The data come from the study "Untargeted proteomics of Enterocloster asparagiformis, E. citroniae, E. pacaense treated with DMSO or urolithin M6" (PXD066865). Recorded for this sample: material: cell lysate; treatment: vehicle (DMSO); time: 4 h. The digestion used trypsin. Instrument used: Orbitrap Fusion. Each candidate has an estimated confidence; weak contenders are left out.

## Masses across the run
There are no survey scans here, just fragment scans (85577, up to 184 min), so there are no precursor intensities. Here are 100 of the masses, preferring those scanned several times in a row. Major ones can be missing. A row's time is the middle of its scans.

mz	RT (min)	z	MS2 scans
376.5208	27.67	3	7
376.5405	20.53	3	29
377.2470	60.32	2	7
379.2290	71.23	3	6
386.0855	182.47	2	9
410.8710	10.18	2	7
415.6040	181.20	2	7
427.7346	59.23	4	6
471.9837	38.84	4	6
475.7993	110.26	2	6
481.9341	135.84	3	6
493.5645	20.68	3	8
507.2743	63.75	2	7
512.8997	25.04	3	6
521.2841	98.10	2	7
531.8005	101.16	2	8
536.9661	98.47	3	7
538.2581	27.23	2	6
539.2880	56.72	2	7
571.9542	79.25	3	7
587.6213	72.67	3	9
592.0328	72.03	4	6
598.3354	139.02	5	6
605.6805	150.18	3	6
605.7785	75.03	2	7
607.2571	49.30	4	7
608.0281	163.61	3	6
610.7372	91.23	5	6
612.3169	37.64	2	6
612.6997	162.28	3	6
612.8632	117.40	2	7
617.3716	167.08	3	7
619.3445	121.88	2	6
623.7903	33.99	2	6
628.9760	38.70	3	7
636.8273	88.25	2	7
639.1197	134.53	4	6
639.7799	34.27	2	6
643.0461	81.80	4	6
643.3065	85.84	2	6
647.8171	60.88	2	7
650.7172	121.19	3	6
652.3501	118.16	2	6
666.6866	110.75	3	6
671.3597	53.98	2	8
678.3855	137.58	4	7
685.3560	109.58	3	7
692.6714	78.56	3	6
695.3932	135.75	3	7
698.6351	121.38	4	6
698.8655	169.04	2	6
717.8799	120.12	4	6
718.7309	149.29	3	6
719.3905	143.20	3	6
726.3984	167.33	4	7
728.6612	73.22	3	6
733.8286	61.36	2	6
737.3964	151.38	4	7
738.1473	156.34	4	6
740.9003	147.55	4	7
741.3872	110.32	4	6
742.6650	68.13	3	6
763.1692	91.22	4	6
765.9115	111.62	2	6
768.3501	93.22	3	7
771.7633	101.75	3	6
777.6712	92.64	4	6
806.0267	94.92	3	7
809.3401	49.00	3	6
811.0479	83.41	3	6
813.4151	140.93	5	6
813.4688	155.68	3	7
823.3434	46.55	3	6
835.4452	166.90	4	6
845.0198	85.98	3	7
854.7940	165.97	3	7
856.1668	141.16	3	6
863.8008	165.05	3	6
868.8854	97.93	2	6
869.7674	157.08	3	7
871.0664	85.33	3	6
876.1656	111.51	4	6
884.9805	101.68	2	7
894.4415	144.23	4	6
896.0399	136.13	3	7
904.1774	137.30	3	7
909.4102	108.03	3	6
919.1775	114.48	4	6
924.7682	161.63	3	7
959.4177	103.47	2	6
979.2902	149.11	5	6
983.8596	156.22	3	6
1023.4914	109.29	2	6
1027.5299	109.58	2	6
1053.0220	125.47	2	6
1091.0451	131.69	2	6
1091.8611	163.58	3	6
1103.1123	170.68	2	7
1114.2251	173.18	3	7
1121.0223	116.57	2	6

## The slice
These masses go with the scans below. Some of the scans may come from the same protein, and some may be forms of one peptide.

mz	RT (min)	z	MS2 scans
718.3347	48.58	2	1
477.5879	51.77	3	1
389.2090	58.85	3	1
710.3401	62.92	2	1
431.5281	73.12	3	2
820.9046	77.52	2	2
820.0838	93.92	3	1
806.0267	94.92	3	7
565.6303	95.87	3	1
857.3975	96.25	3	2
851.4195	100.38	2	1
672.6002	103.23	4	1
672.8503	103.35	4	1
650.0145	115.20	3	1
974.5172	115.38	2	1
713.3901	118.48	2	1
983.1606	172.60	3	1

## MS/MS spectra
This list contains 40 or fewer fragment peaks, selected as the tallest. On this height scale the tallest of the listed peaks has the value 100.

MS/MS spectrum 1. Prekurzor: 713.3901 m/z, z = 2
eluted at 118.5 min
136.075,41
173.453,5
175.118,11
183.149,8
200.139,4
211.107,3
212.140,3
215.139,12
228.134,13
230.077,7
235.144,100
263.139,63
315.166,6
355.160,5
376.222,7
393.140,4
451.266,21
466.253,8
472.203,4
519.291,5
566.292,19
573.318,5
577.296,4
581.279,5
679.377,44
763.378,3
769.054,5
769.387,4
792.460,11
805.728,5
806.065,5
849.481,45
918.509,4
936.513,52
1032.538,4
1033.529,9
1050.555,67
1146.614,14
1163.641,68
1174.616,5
Candidates, best first:
- YVLNSGIIDYIR [99%]
Interpreted peaks:
235.144: a2
1163.641: y10
1050.555: y9
263.139: b2
936.513: y8
849.481: y7
679.377: y5
136.075: immonium Y
451.266: y3
566.292: y4
1146.614: y10-NH3
228.134: internal LN
792.460: y6
175.118: y1
1033.529: y9-NH3
376.222: b3
315.166: internal LNS
573.318: y10-H2O^2
918.509: y8-H2O
577.296: b5
1032.538: y9-H2O
200.139: internal LN-CO

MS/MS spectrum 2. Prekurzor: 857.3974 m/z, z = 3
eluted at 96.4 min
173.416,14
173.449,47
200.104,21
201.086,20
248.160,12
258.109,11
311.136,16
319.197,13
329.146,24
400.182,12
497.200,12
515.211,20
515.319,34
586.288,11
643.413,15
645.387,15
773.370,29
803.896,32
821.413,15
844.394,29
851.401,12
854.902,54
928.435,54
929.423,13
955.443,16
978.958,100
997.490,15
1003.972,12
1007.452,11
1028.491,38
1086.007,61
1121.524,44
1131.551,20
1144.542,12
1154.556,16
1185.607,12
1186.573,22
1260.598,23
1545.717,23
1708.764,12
Candidates, best first:
- AGAEADVTFYGDLEDEEDKPVATK [99%]
Interpreted peaks:
978.958: y17^2
1086.007: y19^2
854.902: y15^2
928.435: y16^2
1121.524: y20^2
1028.491: y18^2
515.319: y5
844.394: b9-H2O
773.370: y14^2
329.146: b4
1260.598: y11
1545.717: y14
200.104: b3
1131.551: y10
515.211: b6
201.086: internal AE
311.136: b4-H2O
643.413: y6
319.197: y3
497.200: b6-H2O
400.182: b5
851.401: prec-H2O^3
248.160: y2
1007.452: b10-H2O
258.109: internal GAE

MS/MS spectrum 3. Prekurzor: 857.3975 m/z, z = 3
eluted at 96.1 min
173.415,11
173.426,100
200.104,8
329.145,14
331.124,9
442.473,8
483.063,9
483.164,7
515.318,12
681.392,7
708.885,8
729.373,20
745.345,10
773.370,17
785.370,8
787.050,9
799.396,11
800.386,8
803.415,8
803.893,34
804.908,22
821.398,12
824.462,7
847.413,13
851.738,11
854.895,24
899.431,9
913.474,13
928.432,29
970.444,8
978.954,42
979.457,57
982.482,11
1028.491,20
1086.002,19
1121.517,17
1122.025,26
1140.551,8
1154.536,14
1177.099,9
The same precursor as scan 2 and at about the same time. Shared peaks include scan 2's y5, y14^2, y15^2, y16^2, y17^2, y18^2, y19^2 and y20^2.
Candidates, best first:
- AGAEADVTFYGDLEDEEDKPVATK [90%]
Interpreted peaks:
979.457: y17^2 isotope
978.954: y17^2
928.432: y16^2
1122.025: y20^2 isotope
854.895: y15^2
1028.491: y18^2
1086.002: y19^2
1121.517: y20^2
773.370: y14^2
329.145: b4
515.318: y5
970.444: y17-NH3^2
200.104: b3

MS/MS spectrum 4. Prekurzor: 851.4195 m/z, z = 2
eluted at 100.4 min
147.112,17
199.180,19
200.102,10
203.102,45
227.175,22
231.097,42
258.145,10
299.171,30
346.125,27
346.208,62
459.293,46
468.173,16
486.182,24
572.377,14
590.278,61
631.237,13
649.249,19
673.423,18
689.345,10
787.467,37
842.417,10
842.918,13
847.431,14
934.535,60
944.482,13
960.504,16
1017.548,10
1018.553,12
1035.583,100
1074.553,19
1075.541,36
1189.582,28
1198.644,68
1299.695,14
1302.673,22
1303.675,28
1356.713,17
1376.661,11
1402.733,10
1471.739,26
Candidates, best first:
- TEDGTYTFNTIIAQK [99%]
Interpreted peaks:
1035.583: y9
1198.644: y10
346.208: y3
934.535: y8
459.293: y4
203.102: a2
231.097: b2
787.467: y7
346.125: b3
1471.739: y13
486.182: b5-H2O
227.175: internal II
649.249: b6-H2O
199.180: internal II-CO
673.423: y6
1356.713: y12
147.112: y1
572.377: y5
1299.695: y11
842.918: prec-H2O^2 isotope
1018.553: y9-NH3
200.102: internal AQ
258.145: y2-NH3
842.417: prec-H2O^2

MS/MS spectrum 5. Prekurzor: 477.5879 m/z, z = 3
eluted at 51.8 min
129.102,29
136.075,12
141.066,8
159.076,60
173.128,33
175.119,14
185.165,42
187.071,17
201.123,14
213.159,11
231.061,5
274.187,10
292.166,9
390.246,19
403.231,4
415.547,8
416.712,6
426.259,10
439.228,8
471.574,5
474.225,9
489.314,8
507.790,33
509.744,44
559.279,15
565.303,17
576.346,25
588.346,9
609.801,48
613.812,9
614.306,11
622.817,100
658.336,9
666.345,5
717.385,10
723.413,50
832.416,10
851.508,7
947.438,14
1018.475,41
Candidates, best first:
- VITVADDEGKEVR [99%]
Interpreted peaks:
609.801: y11^2
509.744: y9^2
185.165: a2
1018.475: y9
559.279: y10^2
947.438: y8
175.119: y1
213.159: b2
274.187: y2
832.416: y7
717.385: y6
588.346: y5
474.225: y8^2
416.712: y7^2
666.345: y12^2
403.231: y3
Likely interfering peptide: DADDYKFSVSKR, charge 3, m/z 477.57; its peaks: b2 187.071, y3 390.246, y4 489.314, y5 576.346, y6 723.413, y7 851.508

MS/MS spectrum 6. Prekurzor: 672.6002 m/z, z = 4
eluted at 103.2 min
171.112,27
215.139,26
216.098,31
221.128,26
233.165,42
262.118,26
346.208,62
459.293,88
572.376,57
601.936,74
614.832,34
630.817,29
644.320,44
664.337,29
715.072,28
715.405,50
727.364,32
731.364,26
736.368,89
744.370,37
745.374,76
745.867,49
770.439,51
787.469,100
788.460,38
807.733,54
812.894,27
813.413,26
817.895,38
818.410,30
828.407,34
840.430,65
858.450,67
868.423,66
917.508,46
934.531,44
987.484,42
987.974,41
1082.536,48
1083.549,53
Against scan 4, this peptide measures about 985.55 Da heavier. Shared peaks include that scan's y3, y4, y5, y7 and y8.
Candidates, best first:
- ADDKTLTLKTEDGTYTFNTIIAQK [90%]
Interpreted peaks:
787.469: y7
736.368: y13^2
459.293: y4
745.374: b7
858.450: b8
868.423: b16-H2O^2
840.430: b8-H2O
346.208: y3
572.376: y5
770.439: y7-NH3
917.508: y8-NH3
644.320: b6
934.531: y8
817.895: b15-H2O^2
727.364: b7-H2O
216.098: internal NT
215.139: internal TL
262.118: internal FN

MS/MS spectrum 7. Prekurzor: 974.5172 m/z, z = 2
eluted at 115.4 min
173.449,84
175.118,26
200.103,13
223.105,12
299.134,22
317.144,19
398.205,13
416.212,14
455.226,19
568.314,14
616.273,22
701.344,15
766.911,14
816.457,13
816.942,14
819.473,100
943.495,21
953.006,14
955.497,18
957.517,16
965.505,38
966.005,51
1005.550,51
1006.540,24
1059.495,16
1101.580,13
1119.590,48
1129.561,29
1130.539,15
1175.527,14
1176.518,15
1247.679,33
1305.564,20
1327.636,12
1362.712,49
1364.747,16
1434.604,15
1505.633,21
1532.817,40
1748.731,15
Candidates, best first:
- TGGTVGIDKNWPSSFLLR [90%]
Interpreted peaks:
819.473: y7
1005.550: y8
966.005: prec-NH3^2
1362.712: y11
1119.590: y9
1532.817: y13
965.505: prec-H2O^2
1247.679: y10
1129.561: b11
175.118: y1
299.134: b4-H2O
317.144: b4
455.226: b6-H2O
701.344: b8
416.212: b5
766.911: y13^2
1101.580: y9-H2O
398.205: b5-H2O

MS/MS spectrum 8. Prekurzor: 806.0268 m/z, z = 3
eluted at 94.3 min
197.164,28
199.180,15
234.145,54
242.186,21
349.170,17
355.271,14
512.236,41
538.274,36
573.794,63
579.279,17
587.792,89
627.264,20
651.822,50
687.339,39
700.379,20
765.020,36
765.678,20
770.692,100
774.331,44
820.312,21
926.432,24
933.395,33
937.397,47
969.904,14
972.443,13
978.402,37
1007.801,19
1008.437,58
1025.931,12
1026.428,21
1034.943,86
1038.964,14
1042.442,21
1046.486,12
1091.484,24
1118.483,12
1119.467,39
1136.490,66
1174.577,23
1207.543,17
Candidates, best first: unidentified

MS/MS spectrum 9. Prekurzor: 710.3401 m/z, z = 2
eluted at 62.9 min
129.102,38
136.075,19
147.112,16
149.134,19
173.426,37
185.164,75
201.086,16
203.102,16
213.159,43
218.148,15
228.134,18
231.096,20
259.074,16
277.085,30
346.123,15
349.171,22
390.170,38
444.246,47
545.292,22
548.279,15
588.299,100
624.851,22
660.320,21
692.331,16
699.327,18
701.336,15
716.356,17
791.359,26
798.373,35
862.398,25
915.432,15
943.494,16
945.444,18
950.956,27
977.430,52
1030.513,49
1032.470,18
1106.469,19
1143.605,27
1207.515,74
Candidates, best first:
- IVTEDAMDTPEAK [99%]
Interpreted peaks:
185.164: a2
1207.515: y11
977.430: y9
444.246: y4
213.159: b2
129.102: y1-H2O
791.359: y7
862.398: y8
545.292: y5
660.320: y6
1106.469: y10
147.112: y1
701.336: prec-H2O^2
346.123: internal TED
218.148: y2

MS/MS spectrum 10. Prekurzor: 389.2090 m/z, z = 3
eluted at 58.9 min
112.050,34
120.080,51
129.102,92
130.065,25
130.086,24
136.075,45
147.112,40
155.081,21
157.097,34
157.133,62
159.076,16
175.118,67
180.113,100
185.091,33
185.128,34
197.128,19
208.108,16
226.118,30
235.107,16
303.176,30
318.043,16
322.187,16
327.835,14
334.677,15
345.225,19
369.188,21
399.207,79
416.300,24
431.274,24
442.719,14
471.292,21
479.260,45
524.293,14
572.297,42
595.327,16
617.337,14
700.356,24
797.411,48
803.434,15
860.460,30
Candidates, best first: unidentified

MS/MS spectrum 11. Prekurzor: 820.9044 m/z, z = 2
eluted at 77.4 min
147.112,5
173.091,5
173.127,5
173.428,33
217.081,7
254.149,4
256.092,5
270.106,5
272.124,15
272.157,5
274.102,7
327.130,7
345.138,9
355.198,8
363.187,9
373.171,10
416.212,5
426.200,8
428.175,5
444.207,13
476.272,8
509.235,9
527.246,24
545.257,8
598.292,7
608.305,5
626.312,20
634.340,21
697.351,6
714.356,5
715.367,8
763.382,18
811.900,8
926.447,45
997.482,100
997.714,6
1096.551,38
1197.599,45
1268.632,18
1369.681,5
Candidates, best first:
- VGDTATVAYEGTLTDK [99%]
Interpreted peaks:
997.482: y9
926.447: y8
1197.599: y11
1096.551: y10
527.246: b6-H2O
634.340: y6
626.312: b7-H2O
1268.632: y12
763.382: y7
272.124: b3
444.207: b5
373.171: b4
345.138: internal GDTA
363.187: y3
715.367: b8
426.200: b5-H2O
811.900: prec-H2O^2
476.272: y4
545.257: b6
274.102: internal GDT
217.081: internal DT
697.351: b8-H2O
256.092: internal GDT-H2O
173.091: internal TA
147.112: y1
416.212: a5
1369.681: y13

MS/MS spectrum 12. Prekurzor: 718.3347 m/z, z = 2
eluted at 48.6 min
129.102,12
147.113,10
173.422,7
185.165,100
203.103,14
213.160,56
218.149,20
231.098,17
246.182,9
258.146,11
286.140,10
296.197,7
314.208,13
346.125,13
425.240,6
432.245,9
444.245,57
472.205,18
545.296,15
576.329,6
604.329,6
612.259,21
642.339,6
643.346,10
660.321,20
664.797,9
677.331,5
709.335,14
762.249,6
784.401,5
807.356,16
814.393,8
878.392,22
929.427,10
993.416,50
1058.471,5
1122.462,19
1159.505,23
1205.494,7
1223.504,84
Against scan 9, the neutral mass is about 15.99 Da heavier. Shared peaks include that scan's b2, y1, y2, y4, y5 and y6. Shifted by that mass: that scan's y7 to 807.356, y8 to 878.392, y9 to 993.416, y10 to 1122.462, y11 to 1223.504.
Candidates, best first:
- IVTEDAM[+15.9949]DTPEAK [99%]
Interpreted peaks:
185.165: a2
1223.504: y11
444.245: y4
213.160: b2
993.416: y9
1159.505: y11-CH4SO
878.392: y8
612.259: y11^2
660.321: y6
218.149: y2
1122.462: y10
231.098: internal TE
807.356: y7
545.296: y5
709.335: prec-H2O^2
203.103: internal TE-CO
314.208: b3
346.125: internal TED
129.102: y1-H2O
929.427: y9-CH4SO
147.113: y1
814.393: y8-CH4SO
296.197: b3-H2O
1205.494: y11-H2O
425.240: b4-H2O
1058.471: y10-CH4SO

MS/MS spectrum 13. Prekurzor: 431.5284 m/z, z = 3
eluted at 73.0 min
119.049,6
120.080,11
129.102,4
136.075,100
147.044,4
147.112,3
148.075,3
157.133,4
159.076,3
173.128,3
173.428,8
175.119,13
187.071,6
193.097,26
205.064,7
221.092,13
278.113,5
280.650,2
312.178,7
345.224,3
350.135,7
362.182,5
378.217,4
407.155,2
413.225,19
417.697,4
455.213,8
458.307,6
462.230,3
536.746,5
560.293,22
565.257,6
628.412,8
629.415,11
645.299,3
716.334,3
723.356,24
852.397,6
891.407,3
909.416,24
Candidates, best first:
- YGYGEYFTHR [99%]
Interpreted peaks:
136.075: immonium Y
193.097: a2
909.416: y7
723.356: y5
560.293: y4
413.225: y3
175.119: y1
221.092: b2
120.080: immonium F
455.213: y7^2
350.135: internal YGE
312.178: y2
565.257: y9^2
852.397: y6
187.071: internal GE
278.113: internal GYG
362.182: y5^2
536.746: y8^2
417.697: y6-H2O^2
159.076: internal GE-CO
891.407: y7-H2O
280.650: y4^2
407.155: internal GYGE

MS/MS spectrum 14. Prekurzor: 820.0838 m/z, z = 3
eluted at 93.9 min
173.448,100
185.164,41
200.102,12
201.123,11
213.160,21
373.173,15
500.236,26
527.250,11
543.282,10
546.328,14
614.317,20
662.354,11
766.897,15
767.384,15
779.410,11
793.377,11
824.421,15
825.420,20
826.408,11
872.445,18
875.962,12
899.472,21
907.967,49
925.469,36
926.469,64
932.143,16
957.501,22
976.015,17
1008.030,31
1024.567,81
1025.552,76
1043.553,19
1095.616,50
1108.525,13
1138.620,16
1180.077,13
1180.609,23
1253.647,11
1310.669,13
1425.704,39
Candidates, best first:
- VGDTATVAYEGTLTDKSIM[+15.9949]ATGLK [90%]
Interpreted peaks:
907.967: y17^2
1008.030: y19^2
1180.609: y11
957.501: y18^2
1043.553: y20^2
872.445: y16^2
373.173: b4
1180.077: y23^2
875.962: y17-CH4SO^2
201.123: y4-NH3^2
527.250: b6-H2O

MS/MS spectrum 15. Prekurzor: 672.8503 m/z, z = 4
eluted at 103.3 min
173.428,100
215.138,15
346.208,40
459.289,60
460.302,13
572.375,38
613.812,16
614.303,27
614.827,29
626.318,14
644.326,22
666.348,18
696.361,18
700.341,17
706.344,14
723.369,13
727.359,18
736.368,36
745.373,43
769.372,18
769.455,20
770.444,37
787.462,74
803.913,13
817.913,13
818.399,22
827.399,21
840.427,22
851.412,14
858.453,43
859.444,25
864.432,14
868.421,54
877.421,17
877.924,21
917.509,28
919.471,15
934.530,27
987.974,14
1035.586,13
Candidates, best first:
- ADDKTLTLKTEDGTYTFNTIIAQK isolated at M+1 [99%]
Interpreted peaks:
787.462: y7
459.289: y4
868.421: b16-H2O^2
745.373: b7
858.453: b8
346.208: y3
572.375: y5
770.444: y7-NH3
736.368: y13^2
917.509: y8-NH3
934.530: y8
644.326: b6
818.399: b15-NH3^2
877.924: b16^2 isotope
769.455: y7-H2O
727.359: b7-H2O
666.348: b12^2
877.421: b16^2
215.138: internal TL
626.318: b6-H2O
851.412: y15^2
1035.586: y9
817.913: b15-H2O^2

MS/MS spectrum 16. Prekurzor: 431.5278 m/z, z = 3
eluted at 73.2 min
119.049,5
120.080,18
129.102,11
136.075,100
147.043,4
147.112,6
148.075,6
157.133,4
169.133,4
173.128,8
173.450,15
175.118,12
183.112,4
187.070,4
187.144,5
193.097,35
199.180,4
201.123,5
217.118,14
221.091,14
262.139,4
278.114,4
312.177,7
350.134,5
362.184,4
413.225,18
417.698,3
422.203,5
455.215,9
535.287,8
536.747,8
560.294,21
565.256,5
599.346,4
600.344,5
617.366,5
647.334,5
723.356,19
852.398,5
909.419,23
The same precursor as scan 13 and at about the same time. Recurring here: that scan's y4, y5, y5^2, y6, y7, y7^2, y8^2 and y9^2.
Candidates, best first:
- YGYGEYFTHR [99%]
Interpreted peaks:
136.075: immonium Y
193.097: a2
909.419: y7
560.294: y4
723.356: y5
120.080: immonium F
413.225: y3
221.091: b2
175.118: y1
455.215: y7^2
536.747: y8^2
312.177: y2
852.398: y6
565.256: y9^2
350.134: internal YGE
362.184: y5^2
278.114: internal GYG
187.070: internal GE
417.698: y6-H2O^2

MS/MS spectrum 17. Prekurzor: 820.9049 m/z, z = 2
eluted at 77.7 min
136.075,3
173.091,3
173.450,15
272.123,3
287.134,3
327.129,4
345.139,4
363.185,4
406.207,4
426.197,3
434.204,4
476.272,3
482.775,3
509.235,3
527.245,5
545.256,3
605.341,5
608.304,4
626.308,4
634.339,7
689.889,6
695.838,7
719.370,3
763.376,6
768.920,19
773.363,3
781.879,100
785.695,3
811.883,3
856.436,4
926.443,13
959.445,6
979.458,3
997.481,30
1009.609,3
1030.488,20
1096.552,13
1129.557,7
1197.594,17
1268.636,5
The same precursor as scan 11 and at about the same time. Shared peaks include scan 11's y4, y6, y7, y8, y9, y10, y11 and y12.
Candidates, best first:
- VGDTATVAYEGTLTDK [99%]
Interpreted peaks:
997.481: y9
1197.594: y11
926.443: y8
1096.552: y10
634.339: y6
763.376: y7
1268.636: y12
527.245: b6-H2O
345.139: internal GDTA
626.308: b7-H2O
363.185: y3
272.123: b3
426.197: b5-H2O
545.256: b6
476.272: y4
136.075: immonium Y

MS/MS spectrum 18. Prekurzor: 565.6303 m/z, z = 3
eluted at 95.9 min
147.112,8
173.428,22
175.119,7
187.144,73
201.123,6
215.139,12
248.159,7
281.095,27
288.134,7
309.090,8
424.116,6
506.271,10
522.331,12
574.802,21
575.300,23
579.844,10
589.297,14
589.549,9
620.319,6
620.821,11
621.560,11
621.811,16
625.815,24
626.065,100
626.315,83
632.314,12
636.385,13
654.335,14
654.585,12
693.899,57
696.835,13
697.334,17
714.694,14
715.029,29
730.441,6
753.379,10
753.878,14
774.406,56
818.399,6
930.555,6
Candidates, best first:
- FC[+58.0055]DIDKIGRDIITK [90%]
Interpreted peaks:
693.899: y12^2
774.406: y13^2
281.095: a2
636.385: y11^2
522.331: y9^2
579.844: y10^2
309.090: b2
147.112: y1
248.159: y2
424.116: b3

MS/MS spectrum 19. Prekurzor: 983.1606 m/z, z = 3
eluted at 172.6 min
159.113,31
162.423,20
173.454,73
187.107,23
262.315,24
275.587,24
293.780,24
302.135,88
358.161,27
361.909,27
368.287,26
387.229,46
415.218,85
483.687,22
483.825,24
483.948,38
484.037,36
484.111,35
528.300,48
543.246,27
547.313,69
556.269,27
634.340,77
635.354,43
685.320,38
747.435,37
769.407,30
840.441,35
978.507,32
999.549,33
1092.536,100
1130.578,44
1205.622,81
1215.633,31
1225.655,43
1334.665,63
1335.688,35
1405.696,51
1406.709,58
Candidates, best first:
- SVDIITSAAAEAAAEAAAEIDETISGTIEK [90%]
Interpreted peaks:
1092.536: y10
302.135: b3
415.218: b4
1205.622: y11
634.340: y6
547.313: y5
1334.665: y12
1406.709: y13 isotope
1405.696: y13
528.300: b5
747.435: y7
840.441: b9-H2O
159.113: a2
769.407: b8-H2O
358.161: internal EID
187.107: b2

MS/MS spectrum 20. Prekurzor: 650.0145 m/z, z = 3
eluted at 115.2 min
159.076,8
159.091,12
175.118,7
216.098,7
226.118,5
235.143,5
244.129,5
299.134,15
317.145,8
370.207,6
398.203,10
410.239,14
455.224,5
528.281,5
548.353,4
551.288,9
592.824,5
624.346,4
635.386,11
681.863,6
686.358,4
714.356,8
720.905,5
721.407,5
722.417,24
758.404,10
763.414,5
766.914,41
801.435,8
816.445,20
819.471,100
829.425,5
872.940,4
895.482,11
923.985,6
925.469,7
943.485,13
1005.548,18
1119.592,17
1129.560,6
Same neutral mass as scan 7, at another charge and at about the same time. Shared peaks include scan 7's b4, b11, y1, y7, y8, y9 and y13^2.
Candidates, best first:
- TGGTVGIDKNWPSSFLLR [99%]
Interpreted peaks:
819.471: y7
766.914: y13^2
722.417: y6
816.445: y14^2
1005.548: y8
1119.592: y9
299.134: b4-H2O
410.239: y7^2
943.485: b10
159.091: immonium W
635.386: y5
895.482: y16^2
758.404: y13-NH3^2
398.203: b5-H2O
551.288: y9-H2O^2
317.145: b4
159.076: b2
175.118: y1
216.098: b3
925.469: b10-H2O
681.863: y11^2
1129.560: b11
923.985: y17^2
244.129: internal DK
455.224: b6-H2O
624.346: y10^2
548.353: y4

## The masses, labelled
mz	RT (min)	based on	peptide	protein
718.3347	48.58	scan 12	IVTEDAM[+15.9949]DTPEAK	DUF2611 domain-containing protein (A0ABV1D185)
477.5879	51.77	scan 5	VITVADDEGKEVR	DUF2611 domain-containing protein (A0ABV1D185)
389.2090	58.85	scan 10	unknown	-
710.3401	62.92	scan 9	IVTEDAMDTPEAK	DUF2611 domain-containing protein (A0ABV1D185)
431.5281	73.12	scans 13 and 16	YGYGEYFTHR	M24 family metallopeptidase (A0A3E2VT01)
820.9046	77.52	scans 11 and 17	VGDTATVAYEGTLTDK	DUF2611 domain-containing protein (A0ABV1D185)
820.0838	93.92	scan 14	VGDTATVAYEGTLTDKSIM[+15.9949]ATGLK	DUF2611 domain-containing protein (A0ABV1D185)
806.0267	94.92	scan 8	unknown	-
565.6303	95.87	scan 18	FC[+58.0055]DIDKIGRDIITK	M24 family metallopeptidase (A0A3E2VT01)
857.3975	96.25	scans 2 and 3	AGAEADVTFYGDLEDEEDKPVATK	DUF2611 domain-containing protein (A0ABV1D185)
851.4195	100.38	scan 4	TEDGTYTFNTIIAQK	DUF2611 domain-containing protein (A0ABV1D185)
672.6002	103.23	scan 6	ADDKTLTLKTEDGTYTFNTIIAQK	DUF2611 domain-containing protein (A0ABV1D185)
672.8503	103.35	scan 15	ADDKTLTLKTEDGTYTFNTIIAQK isolated at M+1	DUF2611 domain-containing protein (A0ABV1D185)
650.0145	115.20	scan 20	TGGTVGIDKNWPSSFLLR	M24 family metallopeptidase (A0A3E2VT01)
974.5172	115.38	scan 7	TGGTVGIDKNWPSSFLLR	M24 family metallopeptidase (A0A3E2VT01)
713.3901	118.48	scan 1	YVLNSGIIDYIR	M24 family metallopeptidase (A0A3E2VT01)
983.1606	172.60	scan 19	SVDIITSAAAEAAAEAAAEIDETISGTIEK	DUF2611 domain-containing protein (A0ABV1D185)

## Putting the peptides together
- Scans 1, 7, 13, 16, 18 and 20: 4 peptides of M24 family metallopeptidase (GPL26_04500, A0A3E2VT01, Enterocloster citroniae). These scans cover residues 93-110, 119-130 and 266-289 of its 358 residues.
- Scans 2, 3, 4, 5, 6, 9, 11, 12, 14, 15, 17 and 19: 8 peptides of DUF2611 domain-containing protein (WMQ36_04110, A0ABV1D185, Enterocloster hominis). These scans cover residues 67-79, 116-169, 177-213 and 255-278 of its 278 residues.